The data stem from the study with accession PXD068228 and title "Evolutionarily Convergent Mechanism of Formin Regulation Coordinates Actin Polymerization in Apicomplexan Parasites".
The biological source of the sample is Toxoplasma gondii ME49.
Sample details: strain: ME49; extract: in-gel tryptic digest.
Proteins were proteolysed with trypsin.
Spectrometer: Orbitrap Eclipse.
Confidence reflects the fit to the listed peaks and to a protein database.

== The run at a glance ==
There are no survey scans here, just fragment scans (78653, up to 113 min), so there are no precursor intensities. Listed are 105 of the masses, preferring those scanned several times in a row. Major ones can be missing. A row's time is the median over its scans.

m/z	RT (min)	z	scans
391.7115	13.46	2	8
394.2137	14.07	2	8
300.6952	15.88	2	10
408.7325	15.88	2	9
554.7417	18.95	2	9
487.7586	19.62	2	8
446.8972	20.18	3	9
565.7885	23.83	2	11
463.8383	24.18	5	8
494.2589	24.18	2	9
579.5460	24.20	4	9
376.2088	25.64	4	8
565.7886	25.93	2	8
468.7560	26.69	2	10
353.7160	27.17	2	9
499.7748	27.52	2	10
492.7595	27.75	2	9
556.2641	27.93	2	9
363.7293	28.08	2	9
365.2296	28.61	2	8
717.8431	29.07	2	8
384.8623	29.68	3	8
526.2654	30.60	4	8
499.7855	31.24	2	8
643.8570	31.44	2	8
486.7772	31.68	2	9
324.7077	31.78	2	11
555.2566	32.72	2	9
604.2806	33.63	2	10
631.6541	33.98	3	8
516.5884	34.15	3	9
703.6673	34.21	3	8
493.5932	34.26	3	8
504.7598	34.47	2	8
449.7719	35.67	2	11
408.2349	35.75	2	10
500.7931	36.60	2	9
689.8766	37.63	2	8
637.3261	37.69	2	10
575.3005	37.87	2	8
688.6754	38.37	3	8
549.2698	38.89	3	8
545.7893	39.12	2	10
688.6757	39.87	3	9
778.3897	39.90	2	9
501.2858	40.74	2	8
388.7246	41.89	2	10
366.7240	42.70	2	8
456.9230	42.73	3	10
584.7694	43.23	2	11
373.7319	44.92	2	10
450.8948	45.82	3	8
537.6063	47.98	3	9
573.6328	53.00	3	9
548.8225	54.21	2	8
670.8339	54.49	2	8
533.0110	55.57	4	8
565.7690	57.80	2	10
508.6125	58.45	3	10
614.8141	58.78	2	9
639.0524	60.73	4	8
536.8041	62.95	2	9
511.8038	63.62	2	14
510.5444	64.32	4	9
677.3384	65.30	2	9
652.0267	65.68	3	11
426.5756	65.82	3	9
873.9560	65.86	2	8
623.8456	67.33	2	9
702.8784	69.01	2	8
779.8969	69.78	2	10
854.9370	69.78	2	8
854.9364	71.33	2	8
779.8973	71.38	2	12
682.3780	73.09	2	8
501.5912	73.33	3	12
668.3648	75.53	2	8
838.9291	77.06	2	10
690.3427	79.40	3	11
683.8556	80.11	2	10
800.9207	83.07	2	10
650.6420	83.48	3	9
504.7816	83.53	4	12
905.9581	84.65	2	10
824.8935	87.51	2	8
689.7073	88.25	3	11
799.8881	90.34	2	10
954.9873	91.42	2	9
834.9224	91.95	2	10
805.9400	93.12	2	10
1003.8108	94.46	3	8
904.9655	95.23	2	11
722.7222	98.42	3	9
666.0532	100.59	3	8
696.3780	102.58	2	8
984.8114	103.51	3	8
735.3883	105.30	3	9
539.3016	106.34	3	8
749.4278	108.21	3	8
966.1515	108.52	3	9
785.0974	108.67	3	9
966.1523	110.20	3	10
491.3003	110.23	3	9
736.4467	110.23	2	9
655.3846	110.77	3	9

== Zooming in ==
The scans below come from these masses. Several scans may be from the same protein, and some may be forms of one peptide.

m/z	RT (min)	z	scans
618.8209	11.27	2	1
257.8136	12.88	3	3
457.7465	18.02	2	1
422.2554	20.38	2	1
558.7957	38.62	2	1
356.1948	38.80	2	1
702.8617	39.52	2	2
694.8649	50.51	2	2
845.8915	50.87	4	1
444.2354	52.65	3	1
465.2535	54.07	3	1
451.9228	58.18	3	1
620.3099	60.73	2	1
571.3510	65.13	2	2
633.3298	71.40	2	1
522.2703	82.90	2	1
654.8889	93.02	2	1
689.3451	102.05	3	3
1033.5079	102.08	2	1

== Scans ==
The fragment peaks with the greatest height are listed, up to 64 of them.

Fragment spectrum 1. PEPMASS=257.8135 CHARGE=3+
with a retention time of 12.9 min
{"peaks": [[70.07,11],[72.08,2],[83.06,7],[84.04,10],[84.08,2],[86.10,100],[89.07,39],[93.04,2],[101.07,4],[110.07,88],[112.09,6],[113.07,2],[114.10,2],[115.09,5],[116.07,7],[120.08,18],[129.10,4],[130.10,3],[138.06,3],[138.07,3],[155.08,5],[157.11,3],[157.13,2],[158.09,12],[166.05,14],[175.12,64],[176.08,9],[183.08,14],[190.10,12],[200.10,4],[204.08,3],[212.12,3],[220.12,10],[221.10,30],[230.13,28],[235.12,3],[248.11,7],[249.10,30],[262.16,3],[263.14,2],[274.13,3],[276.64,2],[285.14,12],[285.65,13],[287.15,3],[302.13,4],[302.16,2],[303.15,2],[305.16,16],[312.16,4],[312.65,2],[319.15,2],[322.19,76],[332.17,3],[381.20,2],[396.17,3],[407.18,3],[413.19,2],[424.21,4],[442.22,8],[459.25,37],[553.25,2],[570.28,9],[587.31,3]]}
Assigned peaks: no assignments
Top candidate: none found

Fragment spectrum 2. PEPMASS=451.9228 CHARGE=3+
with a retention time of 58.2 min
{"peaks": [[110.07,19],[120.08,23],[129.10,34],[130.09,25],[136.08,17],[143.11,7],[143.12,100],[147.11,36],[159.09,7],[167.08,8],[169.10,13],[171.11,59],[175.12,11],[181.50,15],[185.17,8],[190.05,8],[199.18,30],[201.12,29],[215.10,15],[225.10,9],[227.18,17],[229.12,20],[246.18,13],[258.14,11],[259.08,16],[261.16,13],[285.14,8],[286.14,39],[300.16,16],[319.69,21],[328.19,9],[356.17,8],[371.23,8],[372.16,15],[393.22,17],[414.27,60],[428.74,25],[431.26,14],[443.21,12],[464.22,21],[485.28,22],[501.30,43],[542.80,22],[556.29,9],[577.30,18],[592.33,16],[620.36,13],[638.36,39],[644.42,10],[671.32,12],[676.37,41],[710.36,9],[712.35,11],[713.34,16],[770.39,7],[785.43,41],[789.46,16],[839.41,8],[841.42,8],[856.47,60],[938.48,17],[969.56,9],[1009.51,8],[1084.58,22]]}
Assigned peaks: 147.11 [y1 +K], 246.18 [y2 +V], 414.27 [y4 +PA], 501.30 [y5 +S], 638.36 [y6 +H], 319.69 [y6^2], 785.43 [y7 +F], 393.22 [y7^2], 856.47 [y8 +A], 428.74 [y8^2], 969.56 [y9 +I], 485.28 [y9^2], 1084.58 [y10 +D], 542.80 [y10^2], 592.33 [y11^2 +V], 171.11 [b2 +VA], 129.10 [y1-18], 130.09 [y1-17], 620.36 [y6-18], 143.12 [a2], 169.10 [internal PA], 201.12 [internal DI-28], 215.10 [internal VD], 225.10 [internal HS], 229.12 [internal DI], 285.14 [internal FH], 286.14 [internal AVD], 300.16 [internal DIA], 328.19 [internal VDI], 356.17 [internal AFH], 443.21 [internal AFHS], 110.07 [immonium H], 120.08 [immonium F]
Top candidate: VAVDIAFHSPAVK
Estimated confidence: 0.99
Competing matches: -
Protein: Transmembrane protein (TGME49_232020, S8GAT4)
Probable co-eluting peptide: LLVIGMEK (2+, m/z 451.77): 227.18 [b2], 464.22 [y4], 577.30 [y5], 676.37 [y6], 789.46 [y7]

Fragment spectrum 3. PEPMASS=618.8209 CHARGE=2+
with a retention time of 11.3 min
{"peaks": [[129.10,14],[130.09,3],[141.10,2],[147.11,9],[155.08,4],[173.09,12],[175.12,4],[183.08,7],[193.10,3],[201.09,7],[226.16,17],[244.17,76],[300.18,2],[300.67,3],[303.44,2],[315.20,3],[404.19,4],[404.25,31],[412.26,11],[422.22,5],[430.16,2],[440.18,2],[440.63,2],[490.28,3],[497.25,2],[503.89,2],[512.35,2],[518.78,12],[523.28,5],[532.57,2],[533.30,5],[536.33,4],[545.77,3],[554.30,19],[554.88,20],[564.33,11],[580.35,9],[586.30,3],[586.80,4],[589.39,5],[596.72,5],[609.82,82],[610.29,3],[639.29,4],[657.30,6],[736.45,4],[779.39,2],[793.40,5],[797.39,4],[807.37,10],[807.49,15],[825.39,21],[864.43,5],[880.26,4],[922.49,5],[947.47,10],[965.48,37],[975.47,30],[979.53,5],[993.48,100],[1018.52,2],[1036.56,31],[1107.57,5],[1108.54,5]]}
Assigned peaks: 147.11 [y1 +K], 244.17 [y2 +P], 315.20 [y3 +A], 412.26 [y4 +P], 580.35 [y6 +PA], 736.45 [y7 +R], 807.49 [y8 +A], 404.25 [y8^2], 979.53 [y10 +GD], 490.28 [y10^2], 1036.56 [y11 +G], 518.78 [y11^2], 554.30 [y12^2 +A], 201.09 [b2 +EA], 430.16 [b5 +GGD], 657.30 [b7 +AR], 825.39 [b9 +PA], 993.48 [b11 +PA], 497.25 [b11^2], 545.77 [b12^2 +P], 129.10 [y1-18], 130.09 [y1-17], 226.16 [y2-18], 183.08 [b2-18], 639.29 [b7-18], 807.37 [b9-18], 404.19 [b9-18^2], 975.47 [b11-18], 173.09 [a2], 797.39 [a9], 965.48 [a11], 609.82 [p-18^2]
Top candidate: EAGGDARPAPAPK
Estimated confidence: 0.99
Competing matches: -
Protein: Uncharacterized protein (TGME49_287180, S8F8A7)

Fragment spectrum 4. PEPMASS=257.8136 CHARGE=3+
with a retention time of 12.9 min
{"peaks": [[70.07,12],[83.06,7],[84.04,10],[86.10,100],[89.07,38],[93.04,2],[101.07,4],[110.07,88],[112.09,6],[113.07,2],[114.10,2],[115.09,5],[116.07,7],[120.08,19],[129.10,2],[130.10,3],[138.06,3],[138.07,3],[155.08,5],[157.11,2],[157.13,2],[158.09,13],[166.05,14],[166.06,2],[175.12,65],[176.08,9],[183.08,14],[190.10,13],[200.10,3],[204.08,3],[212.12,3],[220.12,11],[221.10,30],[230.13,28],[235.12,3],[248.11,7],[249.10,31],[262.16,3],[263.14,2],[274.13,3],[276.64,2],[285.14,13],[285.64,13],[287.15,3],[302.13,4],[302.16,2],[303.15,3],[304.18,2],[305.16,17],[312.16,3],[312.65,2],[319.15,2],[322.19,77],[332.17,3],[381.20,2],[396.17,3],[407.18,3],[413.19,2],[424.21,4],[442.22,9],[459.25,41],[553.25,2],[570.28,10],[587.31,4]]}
Assigned peaks: no assignments
Top candidate: unassigned

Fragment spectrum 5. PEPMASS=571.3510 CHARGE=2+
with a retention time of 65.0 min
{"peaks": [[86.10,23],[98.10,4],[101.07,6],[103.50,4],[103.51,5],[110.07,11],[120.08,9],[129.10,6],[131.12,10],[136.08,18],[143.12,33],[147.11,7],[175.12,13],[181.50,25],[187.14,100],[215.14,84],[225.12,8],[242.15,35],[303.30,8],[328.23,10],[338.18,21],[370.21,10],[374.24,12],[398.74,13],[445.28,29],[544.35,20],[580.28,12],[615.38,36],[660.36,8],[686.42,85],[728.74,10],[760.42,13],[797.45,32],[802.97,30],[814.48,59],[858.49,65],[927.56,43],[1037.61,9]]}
Assigned peaks: 147.11 [y1 +K], 374.24 [y3 +QV], 445.28 [y4 +A], 544.35 [y5 +V], 615.38 [y6 +A], 686.42 [y7 +A], 814.48 [y8 +Q], 927.56 [y9 +L], 215.14 [b2 +TL], 328.23 [b3 +L], 129.10 [y1-18], 797.45 [y8-17], 187.14 [a2], 242.15 [internal LQ], 370.21 [internal QAAV], 86.10 [immonium L/I], 101.07 [immonium Q]
Top candidate: TLLQAAVAQVK
Estimated confidence: 0.99
Competing matches: -
Protein: Uncharacterized protein (TGME49_287180, S8F8A7)

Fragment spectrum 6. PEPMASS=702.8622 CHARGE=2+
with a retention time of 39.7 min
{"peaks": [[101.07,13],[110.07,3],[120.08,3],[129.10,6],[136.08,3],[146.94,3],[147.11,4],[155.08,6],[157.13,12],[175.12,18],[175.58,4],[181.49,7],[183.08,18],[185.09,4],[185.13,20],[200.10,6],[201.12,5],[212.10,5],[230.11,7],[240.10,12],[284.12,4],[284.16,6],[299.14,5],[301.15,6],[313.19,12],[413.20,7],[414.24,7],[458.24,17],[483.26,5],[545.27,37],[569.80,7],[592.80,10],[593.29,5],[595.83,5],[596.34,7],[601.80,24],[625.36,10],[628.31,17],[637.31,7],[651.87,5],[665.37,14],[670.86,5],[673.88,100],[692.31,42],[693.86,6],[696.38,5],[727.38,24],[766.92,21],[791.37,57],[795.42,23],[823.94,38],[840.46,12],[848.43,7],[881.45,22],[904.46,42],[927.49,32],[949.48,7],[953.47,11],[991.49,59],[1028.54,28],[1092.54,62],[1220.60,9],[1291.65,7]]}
Assigned peaks: 175.12 [y1 +R], 458.24 [y4 +PAD], 545.27 [y5 +S], 692.31 [y6 +M[Oxidation]], 791.37 [y7 +V], 904.46 [y8 +L], 991.49 [y9 +S], 1092.54 [y10 +T], 1220.60 [y11 +Q], 185.13 [b2 +LA], 313.19 [b3 +Q], 414.24 [b4 +T], 628.31 [y6-64], 727.38 [y7-64], 840.46 [y8-64], 927.49 [y9-64], 1028.54 [y10-64], 601.80 [y11-18^2], 483.26 [b5-18], 596.34 [b6-18], 157.13 [a2], 670.86 [p-64^2], 693.86 [p-18^2], 185.09 [internal SP], 200.10 [internal AQ], 201.12 [internal SL], 212.10 [internal QT-18], 230.11 [internal QT], 284.12 [internal PAD], 301.15 [internal AQT], 101.07 [immonium Q]
Top candidate: LAQTSLVM[Oxidation]SPADR
Estimated confidence: 0.99
Competing matches: -
Protein: Transmembrane protein (TGME49_232020, S8GAT4)

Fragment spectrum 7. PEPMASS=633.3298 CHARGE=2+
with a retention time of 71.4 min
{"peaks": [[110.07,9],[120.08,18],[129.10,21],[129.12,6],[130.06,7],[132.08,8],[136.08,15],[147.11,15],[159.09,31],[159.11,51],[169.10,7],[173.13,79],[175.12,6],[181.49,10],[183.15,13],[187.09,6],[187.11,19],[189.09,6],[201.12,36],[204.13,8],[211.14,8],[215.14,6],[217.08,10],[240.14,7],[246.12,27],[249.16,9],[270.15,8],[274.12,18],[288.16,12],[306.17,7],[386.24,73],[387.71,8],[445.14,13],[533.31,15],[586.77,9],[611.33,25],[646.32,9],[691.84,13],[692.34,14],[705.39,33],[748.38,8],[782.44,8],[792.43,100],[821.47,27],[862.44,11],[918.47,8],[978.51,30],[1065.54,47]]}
Assigned peaks: 147.11 [y1 +K], 386.24 [y4 +PAA], 533.31 [y5 +F], 705.39 [y7 +AT], 792.43 [y8 +S], 978.51 [y9 +W], 1065.54 [y10 +S], 201.12 [b2 +SL], 288.16 [b3 +S], 129.10 [y1-18], 387.71 [y8-18^2], 270.15 [b3-18], 173.13 [a2], 169.10 [internal PA], 240.14 [internal PAA], 246.12 [internal SW-28], 274.12 [internal SW], 120.08 [immonium F], 159.09 [immonium W]
Top candidate: SLSWSATFPAAK
Estimated confidence: 0.99
Competing matches: -
Protein: Transmembrane protein (TGME49_232020, S8GAT4)

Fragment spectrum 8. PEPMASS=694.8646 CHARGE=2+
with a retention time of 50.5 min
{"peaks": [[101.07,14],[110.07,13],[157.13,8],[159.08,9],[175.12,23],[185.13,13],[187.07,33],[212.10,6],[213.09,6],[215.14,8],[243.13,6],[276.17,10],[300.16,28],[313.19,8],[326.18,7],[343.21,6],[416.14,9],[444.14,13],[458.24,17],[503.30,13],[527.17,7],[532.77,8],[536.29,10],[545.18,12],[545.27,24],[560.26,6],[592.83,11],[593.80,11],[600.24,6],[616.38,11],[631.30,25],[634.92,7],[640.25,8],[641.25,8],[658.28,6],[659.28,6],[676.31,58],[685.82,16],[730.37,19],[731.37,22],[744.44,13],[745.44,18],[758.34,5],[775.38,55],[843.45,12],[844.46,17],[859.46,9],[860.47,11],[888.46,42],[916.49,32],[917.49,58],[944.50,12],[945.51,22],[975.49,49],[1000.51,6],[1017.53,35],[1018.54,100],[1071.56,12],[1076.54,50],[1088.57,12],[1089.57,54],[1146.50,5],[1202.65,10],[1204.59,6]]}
Relative to scan 6, this peptide measures about 16.00 Da lighter. Shared peaks include scan 6's b2, b3, y1, y4 and y5. Shifted by that mass: scan 6's y6 to 676.31, y7 to 775.38, y8 to 888.46, y9 to 975.49, y10 to 1076.54.
Assigned peaks: 175.12 [y1 +R], 458.24 [y4 +PAD], 545.27 [y5 +S], 676.31 [y6 +M], 775.38 [y7 +V], 888.46 [y8 +L], 975.49 [y9 +S], 1076.54 [y10 +T], 1204.59 [y11 +Q], 185.13 [b2 +LA], 313.19 [b3 +Q], 844.46 [b8], 659.28 [y6-17], 758.34 [y7-17], 593.80 [y11-18^2], 157.13 [a2], 101.07 [immonium Q]
Top candidate: LAQTSLVMSPADR
Estimated confidence: 0.99
Competing matches: -
Protein: Transmembrane protein (TGME49_232020, S8GAT4)
Probable co-eluting peptide: GELATGDQLNITR (2+, m/z 694.36): 187.07 [b2], 276.17 [y2], 300.16 [b3], 503.30 [y4], 616.38 [y5], 744.44 [y6], 859.46 [y7], 916.49 [y8], 1017.53 [y9], 1088.57 [y10]

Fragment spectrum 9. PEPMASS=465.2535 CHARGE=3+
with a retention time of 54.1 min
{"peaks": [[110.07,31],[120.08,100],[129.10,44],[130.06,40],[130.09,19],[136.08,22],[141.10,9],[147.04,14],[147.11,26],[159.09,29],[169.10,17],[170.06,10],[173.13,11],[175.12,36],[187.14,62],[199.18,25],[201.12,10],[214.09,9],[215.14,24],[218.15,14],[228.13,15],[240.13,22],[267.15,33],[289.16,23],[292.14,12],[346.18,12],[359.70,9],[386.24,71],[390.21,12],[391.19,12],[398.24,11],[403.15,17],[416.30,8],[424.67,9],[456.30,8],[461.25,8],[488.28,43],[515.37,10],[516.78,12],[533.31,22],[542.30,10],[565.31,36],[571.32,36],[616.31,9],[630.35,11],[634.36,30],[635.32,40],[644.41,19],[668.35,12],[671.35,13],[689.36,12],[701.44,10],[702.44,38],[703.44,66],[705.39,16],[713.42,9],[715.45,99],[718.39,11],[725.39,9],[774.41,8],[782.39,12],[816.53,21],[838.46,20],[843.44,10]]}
Against scan 7, this peptide measures about 128.09 Da heavier. Recurring here: scan 7's y1, y4, y5 and y7.
Assigned peaks: 147.11 [y1 +K], 218.15 [y2 +A], 386.24 [y4 +PA], 533.31 [y5 +F], 634.36 [y6 +T], 705.39 [y7 +A], 689.36 [b6], 129.10 [y1-18], 130.09 [y1-17], 201.12 [y2-17], 774.41 [y8-18], 398.24 [b4-18], 671.35 [b6-18], 843.44 [b8-18], 240.13 [internal PAA], 120.08 [immonium F], 159.09 [immonium W]
Top candidate: KSLSWSATFPAAK
Estimated confidence: 0.99
Competing matches: -
Protein: Transmembrane protein (TGME49_232020, S8GAT4)

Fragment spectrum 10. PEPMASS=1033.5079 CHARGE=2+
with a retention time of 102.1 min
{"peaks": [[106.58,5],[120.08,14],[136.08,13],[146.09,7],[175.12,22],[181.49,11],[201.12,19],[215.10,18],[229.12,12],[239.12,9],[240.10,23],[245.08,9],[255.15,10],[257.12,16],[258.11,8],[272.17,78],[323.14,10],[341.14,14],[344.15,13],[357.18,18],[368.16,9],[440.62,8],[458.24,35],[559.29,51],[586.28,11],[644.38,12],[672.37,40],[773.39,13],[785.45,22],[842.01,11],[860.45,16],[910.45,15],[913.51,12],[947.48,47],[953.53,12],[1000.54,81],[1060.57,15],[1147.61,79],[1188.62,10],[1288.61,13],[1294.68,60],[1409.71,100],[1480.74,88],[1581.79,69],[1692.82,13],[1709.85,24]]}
Assigned peaks: 175.12 [y1 +R], 272.17 [y2 +P], 458.24 [y4 +GE], 559.29 [y5 +T], 672.37 [y6 +L], 785.45 [y7 +L], 913.51 [y8 +Q], 1000.54 [y9 +S], 1147.61 [y10 +F], 1294.68 [y11 +F], 1409.71 [y12 +D], 1480.74 [y13 +A], 1581.79 [y14 +T], 1709.85 [y15 +Q], 229.12 [b2 +VE], 357.18 [b3 +Q], 586.28 [b5 +QT], 255.15 [y2-17], 1692.82 [y15-17], 910.45 [y16-18^2], 201.12 [a2], 240.10 [internal EQ-18], 257.12 [internal QQ], 258.11 [internal EQ], 120.08 [immonium F]
Top candidate: VEQQTADFFSQLLTGEPR
Estimated confidence: 0.90
Competing matches: -
Protein: Uncharacterized protein (TGME49_287180, S8F8A7)

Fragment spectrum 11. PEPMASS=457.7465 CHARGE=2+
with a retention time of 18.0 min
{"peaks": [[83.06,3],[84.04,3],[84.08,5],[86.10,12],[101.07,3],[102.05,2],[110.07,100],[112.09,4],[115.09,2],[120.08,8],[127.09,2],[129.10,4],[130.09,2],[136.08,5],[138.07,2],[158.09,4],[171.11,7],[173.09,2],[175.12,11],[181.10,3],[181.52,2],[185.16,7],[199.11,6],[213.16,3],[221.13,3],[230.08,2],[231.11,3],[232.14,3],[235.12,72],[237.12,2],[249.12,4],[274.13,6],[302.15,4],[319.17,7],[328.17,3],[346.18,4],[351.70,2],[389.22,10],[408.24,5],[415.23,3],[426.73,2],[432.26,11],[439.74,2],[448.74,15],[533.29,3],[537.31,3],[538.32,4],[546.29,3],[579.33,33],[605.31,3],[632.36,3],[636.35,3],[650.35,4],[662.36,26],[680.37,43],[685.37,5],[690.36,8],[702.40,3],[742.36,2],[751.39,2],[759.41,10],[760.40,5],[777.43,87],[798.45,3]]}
Assigned peaks: 175.12 [y1 +R], 232.14 [y2 +G], 319.17 [y3 +S], 432.26 [y4 +L], 579.33 [y5 +F], 680.37 [y6 +T], 777.43 [y7 +P], 389.22 [y7^2], 235.12 [b2 +HP], 158.09 [y1-17], 302.15 [y3-17], 415.23 [y4-17], 662.36 [y6-18], 759.41 [y7-18], 760.40 [y7-17], 448.74 [p-18^2], 171.11 [internal PT-28], 181.10 [internal PT-18], 199.11 [internal PT], 221.13 [internal TF-28], 231.11 [internal TF-18], 249.12 [internal TF], 328.17 [internal PTF-18], 346.18 [internal PTF], 546.29 [internal PTFLS], 86.10 [immonium L/I], 110.07 [immonium H], 112.09 [immonium R-17], 120.08 [immonium F]
Top candidate: HPTFLSGR
Estimated confidence: 0.99
Competing matches: -
Protein: Uncharacterized protein (TGME49_287180, S8F8A7)

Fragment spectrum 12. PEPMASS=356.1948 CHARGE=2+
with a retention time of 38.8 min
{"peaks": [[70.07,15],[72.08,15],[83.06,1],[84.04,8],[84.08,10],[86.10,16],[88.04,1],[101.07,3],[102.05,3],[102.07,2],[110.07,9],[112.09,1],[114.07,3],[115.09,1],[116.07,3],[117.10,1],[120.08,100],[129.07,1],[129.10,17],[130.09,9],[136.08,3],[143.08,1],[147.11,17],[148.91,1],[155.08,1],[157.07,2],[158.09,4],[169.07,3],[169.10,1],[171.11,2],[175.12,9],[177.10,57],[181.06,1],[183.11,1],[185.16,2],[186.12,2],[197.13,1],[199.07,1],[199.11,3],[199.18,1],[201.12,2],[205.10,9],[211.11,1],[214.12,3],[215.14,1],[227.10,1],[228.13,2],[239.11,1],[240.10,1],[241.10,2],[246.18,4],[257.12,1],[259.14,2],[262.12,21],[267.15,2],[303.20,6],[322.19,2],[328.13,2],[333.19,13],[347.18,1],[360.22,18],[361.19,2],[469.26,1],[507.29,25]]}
Assigned peaks: 147.11 [y1 +K], 246.18 [y2 +V], 303.20 [y3 +G], 360.22 [y4 +G], 507.29 [y5 +F], 205.10 [b2 +GF], 129.10 [y1-18], 130.09 [y1-17], 177.10 [a2], 214.12 [internal GGV], 262.12 [internal FGG], 361.19 [internal FGGV], 72.08 [immonium V], 84.08 [immonium K-17], 120.08 [immonium F]
Top candidate: GFFGGVK
Estimated confidence: 0.98
Competing matches: -
Protein: Transmembrane protein (TGME49_232020, S8GAT4)

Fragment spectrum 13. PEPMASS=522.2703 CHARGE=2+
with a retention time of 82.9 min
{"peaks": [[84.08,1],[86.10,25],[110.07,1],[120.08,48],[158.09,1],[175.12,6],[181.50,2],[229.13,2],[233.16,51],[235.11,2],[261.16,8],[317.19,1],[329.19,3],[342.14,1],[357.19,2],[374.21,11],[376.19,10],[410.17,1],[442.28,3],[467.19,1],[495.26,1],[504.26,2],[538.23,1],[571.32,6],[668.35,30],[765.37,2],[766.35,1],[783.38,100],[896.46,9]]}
Assigned peaks: 175.12 [y1 +R], 317.19 [y3 +AA], 374.21 [y4 +G], 668.35 [y6 +FF], 783.38 [y7 +D], 896.46 [y8 +I], 261.16 [b2 +FI], 376.19 [b3 +D], 158.09 [y1-17], 229.13 [y2-17], 357.19 [y4-17], 504.26 [y5-17], 765.37 [y7-18], 766.35 [y7-17], 233.16 [a2], 410.17 [internal DFF], 467.19 [internal DFFG], 86.10 [immonium L/I], 120.08 [immonium F]
Top candidate: FIDFFGAAR
Estimated confidence: 0.99
Competing matches: -
Protein: Uncharacterized protein (TGME49_287180, S8F8A7)

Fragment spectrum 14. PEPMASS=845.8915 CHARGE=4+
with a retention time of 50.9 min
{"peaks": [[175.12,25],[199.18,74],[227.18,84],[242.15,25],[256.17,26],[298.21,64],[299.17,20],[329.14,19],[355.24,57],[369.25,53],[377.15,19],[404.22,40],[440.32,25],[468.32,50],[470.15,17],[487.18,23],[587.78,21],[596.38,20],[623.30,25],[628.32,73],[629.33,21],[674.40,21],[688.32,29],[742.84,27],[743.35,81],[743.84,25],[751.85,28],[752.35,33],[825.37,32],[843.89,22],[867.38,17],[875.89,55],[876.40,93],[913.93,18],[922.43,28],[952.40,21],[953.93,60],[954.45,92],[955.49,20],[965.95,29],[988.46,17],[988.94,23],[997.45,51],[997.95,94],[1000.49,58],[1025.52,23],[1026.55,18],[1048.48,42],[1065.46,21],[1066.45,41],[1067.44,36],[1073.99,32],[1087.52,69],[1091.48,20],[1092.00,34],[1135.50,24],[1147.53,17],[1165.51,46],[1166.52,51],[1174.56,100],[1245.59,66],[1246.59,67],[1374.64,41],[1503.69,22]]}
Assigned peaks: 175.12 [y1 +R], 404.22 [y3 +TQ], 628.32 [y5 +SH], 743.35 [y6 +D], 1000.49 [y9 +GVT], 1087.52 [y10 +S], 1174.56 [y11 +S], 587.78 [y11^2], 1245.59 [y12 +A], 623.30 [y12^2], 1374.64 [y13 +E], 751.85 [y14^2 +Q], 825.37 [y15^2 +M[Oxidation]], 875.89 [y16^2 +T], 953.93 [y18^2 +GV], 997.45 [y19^2 +S], 1091.48 [y21^2 +ST], 227.18 [b2 +LL], 298.21 [b3 +A], 369.25 [b4 +A], 468.32 [b5 +V], 596.38 [b6 +Q], 1025.52 [b11], 742.84 [y14-18^2], 843.89 [y16-64^2], 867.38 [y16-17^2], 988.46 [y19-18^2], 988.94 [y19-17^2], 199.18 [a2], 440.32 [a5], 242.15 [internal AAV], 256.17 [internal LAA], 299.17 [internal AVQ], 355.24 [internal LAAV], 377.15 [internal TM[Oxidation]Q], 752.35 [y14^2 isotope], 876.40 [y16^2 isotope], 997.95 [y19^2 isotope], 1246.59 [y12 isotope]
Top candidate: LLAAVQGGEDASSSTSGVTM[Oxidation]QEASSGVTDSHTQR
Estimated confidence: 0.99
Competing matches: -
Protein: Transmembrane protein (TGME49_232020, S8GAT4)

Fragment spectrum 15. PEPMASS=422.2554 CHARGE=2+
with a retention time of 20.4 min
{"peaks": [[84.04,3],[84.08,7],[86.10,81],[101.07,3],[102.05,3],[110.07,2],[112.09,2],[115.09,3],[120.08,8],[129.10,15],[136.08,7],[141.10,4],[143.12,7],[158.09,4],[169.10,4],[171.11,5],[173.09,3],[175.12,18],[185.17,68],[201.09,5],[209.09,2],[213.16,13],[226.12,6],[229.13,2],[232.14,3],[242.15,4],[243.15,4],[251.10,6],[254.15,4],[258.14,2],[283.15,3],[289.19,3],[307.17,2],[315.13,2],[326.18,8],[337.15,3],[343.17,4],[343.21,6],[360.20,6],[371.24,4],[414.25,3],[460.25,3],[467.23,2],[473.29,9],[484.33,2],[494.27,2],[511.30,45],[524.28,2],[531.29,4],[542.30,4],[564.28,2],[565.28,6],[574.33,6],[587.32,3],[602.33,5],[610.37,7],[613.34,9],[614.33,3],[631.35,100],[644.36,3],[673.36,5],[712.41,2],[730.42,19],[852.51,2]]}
Assigned peaks: 175.12 [y1 +R], 232.14 [y2 +G], 360.20 [y3 +Q], 473.29 [y4 +L], 574.33 [y5 +T], 631.35 [y6 +G], 730.42 [y7 +V], 213.16 [b2 +LV], 158.09 [y1-17], 343.17 [y3-17], 613.34 [y6-18], 614.33 [y6-17], 307.17 [y6-18^2], 712.41 [y7-18], 185.17 [a2], 242.15 [internal LQ], 258.14 [internal VGT], 84.04 [immonium Q-17], 86.10 [immonium L/I], 101.07 [immonium Q], 112.09 [immonium R-17]
Top candidate: LVGTLQGR
Estimated confidence: 0.99
Competing matches: -
Protein: Uncharacterized protein (TGME49_287180, S8F8A7)
Probable co-eluting peptide: IVAENKVPAPAR (3+, m/z 422.25): 343.21 [y3], 414.25 [y4], 511.30 [y5], 610.37 [y6], 852.51 [y8]

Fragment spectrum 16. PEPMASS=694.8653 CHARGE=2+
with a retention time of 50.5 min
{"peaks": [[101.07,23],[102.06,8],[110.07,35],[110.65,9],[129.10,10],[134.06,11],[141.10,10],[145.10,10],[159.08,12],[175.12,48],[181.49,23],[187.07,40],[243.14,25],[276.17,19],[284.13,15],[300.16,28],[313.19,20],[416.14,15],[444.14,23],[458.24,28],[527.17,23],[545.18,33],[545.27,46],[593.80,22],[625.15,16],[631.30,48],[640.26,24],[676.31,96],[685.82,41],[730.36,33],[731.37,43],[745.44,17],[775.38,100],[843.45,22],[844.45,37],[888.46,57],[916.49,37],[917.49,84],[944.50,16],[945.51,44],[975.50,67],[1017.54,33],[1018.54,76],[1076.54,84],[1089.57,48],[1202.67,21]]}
Same precursor as scan 8 and at about the same time. Shared peaks include scan 8's y1, y4, y5, y6, y7, y8, y9 and y10.
Assigned peaks: 175.12 [y1 +R], 458.24 [y4 +PAD], 545.27 [y5 +S], 676.31 [y6 +M], 775.38 [y7 +V], 888.46 [y8 +L], 975.50 [y9 +S], 1076.54 [y10 +T], 313.19 [b3 +LAQ], 844.45 [b8], 593.80 [y11-18^2], 284.13 [internal PAD], 101.07 [immonium Q]
Top candidate: LAQTSLVMSPADR
Estimated confidence: 0.99
Competing matches: -
Protein: Transmembrane protein (TGME49_232020, S8GAT4)

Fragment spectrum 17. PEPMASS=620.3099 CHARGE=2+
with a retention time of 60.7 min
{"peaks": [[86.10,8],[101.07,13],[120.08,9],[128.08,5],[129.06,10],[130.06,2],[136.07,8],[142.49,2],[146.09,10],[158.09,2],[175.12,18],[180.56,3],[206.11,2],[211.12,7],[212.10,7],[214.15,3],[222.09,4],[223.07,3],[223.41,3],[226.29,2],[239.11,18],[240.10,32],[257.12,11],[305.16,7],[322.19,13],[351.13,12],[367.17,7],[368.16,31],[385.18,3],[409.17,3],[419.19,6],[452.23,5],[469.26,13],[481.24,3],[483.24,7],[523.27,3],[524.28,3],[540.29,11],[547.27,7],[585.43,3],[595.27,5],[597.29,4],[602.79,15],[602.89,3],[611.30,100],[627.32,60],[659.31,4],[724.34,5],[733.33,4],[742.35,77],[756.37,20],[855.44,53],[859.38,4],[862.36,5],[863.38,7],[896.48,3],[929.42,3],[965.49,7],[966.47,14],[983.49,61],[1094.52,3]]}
Assigned peaks: 175.12 [y1 +R], 322.19 [y2 +F], 469.26 [y3 +F], 540.29 [y4 +A], 627.32 [y5 +S], 742.35 [y6 +D], 855.44 [y7 +L], 983.49 [y8 +Q], 257.12 [b2 +QQ], 385.18 [b3 +Q], 158.09 [y1-17], 305.16 [y2-17], 452.23 [y3-17], 523.27 [y4-17], 724.34 [y6-18], 965.49 [y8-18], 966.47 [y8-17], 483.24 [y8-18^2], 1094.52 [y9-17], 547.27 [y9-18^2], 239.11 [b2-18], 240.10 [b2-17], 367.17 [b3-18], 368.16 [b3-17], 481.24 [b4-17], 101.07 [a1], 611.30 [p-18^2], 86.10 [immonium L/I], 120.08 [immonium F]
Top candidate: QQQLDSAFFR
Estimated confidence: 0.99
Competing matches: -
Protein: Uncharacterized protein (TGME49_287180, S8F8A7)

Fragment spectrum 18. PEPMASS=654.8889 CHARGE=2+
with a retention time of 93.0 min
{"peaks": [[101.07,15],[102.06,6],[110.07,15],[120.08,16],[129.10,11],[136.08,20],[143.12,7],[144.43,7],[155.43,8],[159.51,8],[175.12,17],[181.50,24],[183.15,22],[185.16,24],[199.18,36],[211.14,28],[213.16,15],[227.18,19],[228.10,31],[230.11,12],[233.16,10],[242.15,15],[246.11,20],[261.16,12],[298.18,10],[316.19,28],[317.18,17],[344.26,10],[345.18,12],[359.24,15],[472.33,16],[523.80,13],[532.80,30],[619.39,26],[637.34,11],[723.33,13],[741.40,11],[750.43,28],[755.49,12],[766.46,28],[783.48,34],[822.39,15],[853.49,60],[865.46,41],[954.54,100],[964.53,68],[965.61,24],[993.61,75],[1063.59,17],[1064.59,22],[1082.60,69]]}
Assigned peaks: 175.12 [y1 +R], 359.24 [y3 +LA], 472.33 [y4 +I], 619.39 [y5 +F], 766.46 [y6 +F], 853.49 [y7 +S], 954.54 [y8 +T], 1082.60 [y9 +Q], 227.18 [b2 +IL], 1064.59 [y9-18], 532.80 [y9-18^2], 199.18 [a2], 101.07 [immonium Q], 120.08 [immonium F]
Top candidate: ILQTSFFILAR
Estimated confidence: 0.99
Competing matches: -
Protein: Transmembrane protein (TGME49_232020, S8GAT4)

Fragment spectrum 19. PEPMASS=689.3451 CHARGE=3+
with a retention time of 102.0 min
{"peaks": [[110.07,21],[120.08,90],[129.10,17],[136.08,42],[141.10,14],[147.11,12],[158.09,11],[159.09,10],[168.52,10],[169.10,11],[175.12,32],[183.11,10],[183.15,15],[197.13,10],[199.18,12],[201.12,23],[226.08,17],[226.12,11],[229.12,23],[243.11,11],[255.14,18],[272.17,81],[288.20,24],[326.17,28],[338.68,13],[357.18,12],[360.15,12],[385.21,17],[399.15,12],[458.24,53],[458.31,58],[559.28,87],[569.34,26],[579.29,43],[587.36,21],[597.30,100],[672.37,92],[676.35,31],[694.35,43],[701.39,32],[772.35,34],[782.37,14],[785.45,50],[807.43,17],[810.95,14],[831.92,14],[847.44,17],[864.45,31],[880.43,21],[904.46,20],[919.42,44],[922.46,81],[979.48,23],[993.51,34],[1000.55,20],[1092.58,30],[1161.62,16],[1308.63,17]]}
The same neutral mass as scan 10, at another charge and at about the same time. Recurring here: scan 10's b3, y1, y2, y4, y5, y6, y7 and y9.
Assigned peaks: 175.12 [y1 +R], 272.17 [y2 +P], 458.24 [y4 +GE], 559.28 [y5 +T], 672.37 [y6 +L], 785.45 [y7 +L], 1000.55 [y9 +SQ], 229.12 [b2 +VE], 357.18 [b3 +Q], 772.35 [b7], 919.42 [b8 +F], 158.09 [y1-17], 255.14 [y2-17], 201.12 [a2], 120.08 [immonium F]
Top candidate: VEQQTADFFSQLLTGEPR
Estimated confidence: 0.99
Competing matches: -
Protein: Uncharacterized protein (TGME49_287180, S8F8A7)

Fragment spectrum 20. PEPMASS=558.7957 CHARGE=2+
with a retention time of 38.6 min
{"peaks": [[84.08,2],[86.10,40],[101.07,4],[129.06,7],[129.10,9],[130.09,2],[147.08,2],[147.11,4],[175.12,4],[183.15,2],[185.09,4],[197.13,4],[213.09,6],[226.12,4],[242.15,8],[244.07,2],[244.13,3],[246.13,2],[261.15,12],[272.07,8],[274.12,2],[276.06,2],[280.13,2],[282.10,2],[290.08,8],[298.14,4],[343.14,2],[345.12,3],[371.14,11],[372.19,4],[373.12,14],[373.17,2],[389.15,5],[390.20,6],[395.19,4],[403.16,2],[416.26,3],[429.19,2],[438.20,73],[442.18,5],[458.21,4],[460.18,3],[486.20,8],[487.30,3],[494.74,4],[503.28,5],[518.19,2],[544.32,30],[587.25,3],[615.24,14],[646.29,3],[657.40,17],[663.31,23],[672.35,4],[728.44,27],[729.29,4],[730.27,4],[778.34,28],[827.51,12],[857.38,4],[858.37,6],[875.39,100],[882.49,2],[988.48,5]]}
Assigned peaks: 175.12 [y1 +R], 416.26 [y4 +AVA], 487.30 [y5 +A], 544.32 [y6 +G], 657.40 [y7 +I], 728.44 [y8 +A], 827.51 [y9 +V], 290.08 [b2 +EC[Carbamidomethyl]], 389.15 [b3 +V], 460.18 [b4 +A], 272.07 [b2-18], 371.14 [b3-18], 442.18 [b4-18], 86.10 [immonium L/I]
Top candidate: EC[Carbamidomethyl]VAIGAAVAR
Estimated confidence: 0.99
Competing matches: -
Protein: Uncharacterized protein (TGME49_287180, S8F8A7)
Probable co-eluting peptide: GALPDC[Carbamidomethyl]LENK (2+, m/z 558.77): 129.06 [b2], 147.11 [y1], 242.15 [b3], 261.15 [y2], 390.20 [y3], 503.28 [y4], 663.31 [y5], 778.34 [y6], 875.39 [y7], 988.48 [y8]

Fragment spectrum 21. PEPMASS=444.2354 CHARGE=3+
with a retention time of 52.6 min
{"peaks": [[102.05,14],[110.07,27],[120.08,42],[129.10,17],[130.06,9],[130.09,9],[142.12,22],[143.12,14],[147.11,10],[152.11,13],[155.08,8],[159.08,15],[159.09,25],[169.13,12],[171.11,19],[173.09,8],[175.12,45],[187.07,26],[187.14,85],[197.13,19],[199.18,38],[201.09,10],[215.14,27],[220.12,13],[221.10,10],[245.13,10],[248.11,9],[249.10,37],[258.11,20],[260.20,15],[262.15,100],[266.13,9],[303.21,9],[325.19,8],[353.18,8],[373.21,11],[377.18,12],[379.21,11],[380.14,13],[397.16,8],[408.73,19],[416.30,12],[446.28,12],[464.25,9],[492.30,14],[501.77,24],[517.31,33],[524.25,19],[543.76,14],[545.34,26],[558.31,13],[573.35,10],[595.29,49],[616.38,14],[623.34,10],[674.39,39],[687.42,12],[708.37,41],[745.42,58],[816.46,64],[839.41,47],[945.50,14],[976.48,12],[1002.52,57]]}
Assigned peaks: 175.12 [y1 +R], 262.15 [y2 +S], 377.18 [y3 +D], 524.25 [y4 +F], 595.29 [y5 +A], 708.37 [y6 +I], 839.41 [y7 +M], 976.48 [y8 +H], 492.30 [b4], 623.34 [b5 +M], 245.13 [y2-17], 543.76 [y9-18^2], 199.18 [a2], 379.21 [internal IQH], 397.16 [internal QHM], 110.07 [immonium H], 120.08 [immonium F]
Top candidate: LIQHMIAFDSR
Estimated confidence: 0.99
Competing matches: -
Protein: Transmembrane protein (TGME49_232020, S8GAT4)
Probable co-eluting peptide: LTLGEAAEEIKR (3+, m/z 443.92): 215.14 [b2], 303.21 [y2], 416.30 [y3], 545.34 [y4], 674.39 [y5], 745.42 [y6], 816.46 [y7], 945.50 [y8], 1002.52 [y9]

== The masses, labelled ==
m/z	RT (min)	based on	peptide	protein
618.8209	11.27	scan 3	EAGGDARPAPAPK	Uncharacterized protein (S8F8A7)
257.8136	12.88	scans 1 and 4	unassigned	-
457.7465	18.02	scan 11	HPTFLSGR	Uncharacterized protein (S8F8A7)
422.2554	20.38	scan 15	LVGTLQGR	Uncharacterized protein (S8F8A7)
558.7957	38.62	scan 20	EC[Carbamidomethyl]VAIGAAVAR	Uncharacterized protein (S8F8A7)
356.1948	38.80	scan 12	GFFGGVK	Transmembrane protein (S8GAT4)
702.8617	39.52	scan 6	LAQTSLVM[Oxidation]SPADR	Transmembrane protein (S8GAT4)
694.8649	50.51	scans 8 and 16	LAQTSLVMSPADR	Transmembrane protein (S8GAT4)
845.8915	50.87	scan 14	LLAAVQGGEDASSSTSGVTM[Oxidation]QEASSGVTDSHTQR	Transmembrane protein (S8GAT4)
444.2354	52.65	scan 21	LIQHMIAFDSR	Transmembrane protein (S8GAT4)
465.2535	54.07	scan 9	KSLSWSATFPAAK	Transmembrane protein (S8GAT4)
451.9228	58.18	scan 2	VAVDIAFHSPAVK	Transmembrane protein (S8GAT4)
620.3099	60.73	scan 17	QQQLDSAFFR	Uncharacterized protein (S8F8A7)
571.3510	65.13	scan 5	TLLQAAVAQVK	Uncharacterized protein (S8F8A7)
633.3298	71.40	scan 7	SLSWSATFPAAK	Transmembrane protein (S8GAT4)
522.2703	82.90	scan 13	FIDFFGAAR	Uncharacterized protein (S8F8A7)
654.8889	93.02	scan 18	ILQTSFFILAR	Transmembrane protein (S8GAT4)
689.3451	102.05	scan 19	VEQQTADFFSQLLTGEPR	Uncharacterized protein (S8F8A7)
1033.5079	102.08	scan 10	VEQQTADFFSQLLTGEPR	Uncharacterized protein (S8F8A7)

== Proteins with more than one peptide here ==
- Scans 2, 6, 7, 8, 9, 12, 14, 16, 18 and 21: 8 peptides of Transmembrane protein (TGME49_232020, S8GAT4). These scans cover residues 908-914, 991-1003, 1007-1030, 1100-1112 and 1171-1215 of its 1257 residues.
- Scans 3, 5, 10, 11, 13, 15, 17, 19 and 20: 8 peptides of Uncharacterized protein (TGME49_287180, S8F8A7). These scans cover residues 1768-1785, 1814-1823, 1835-1843, 1854-1872, 2012-2022, 2091-2098 and 2136-2148 of its 2178 residues.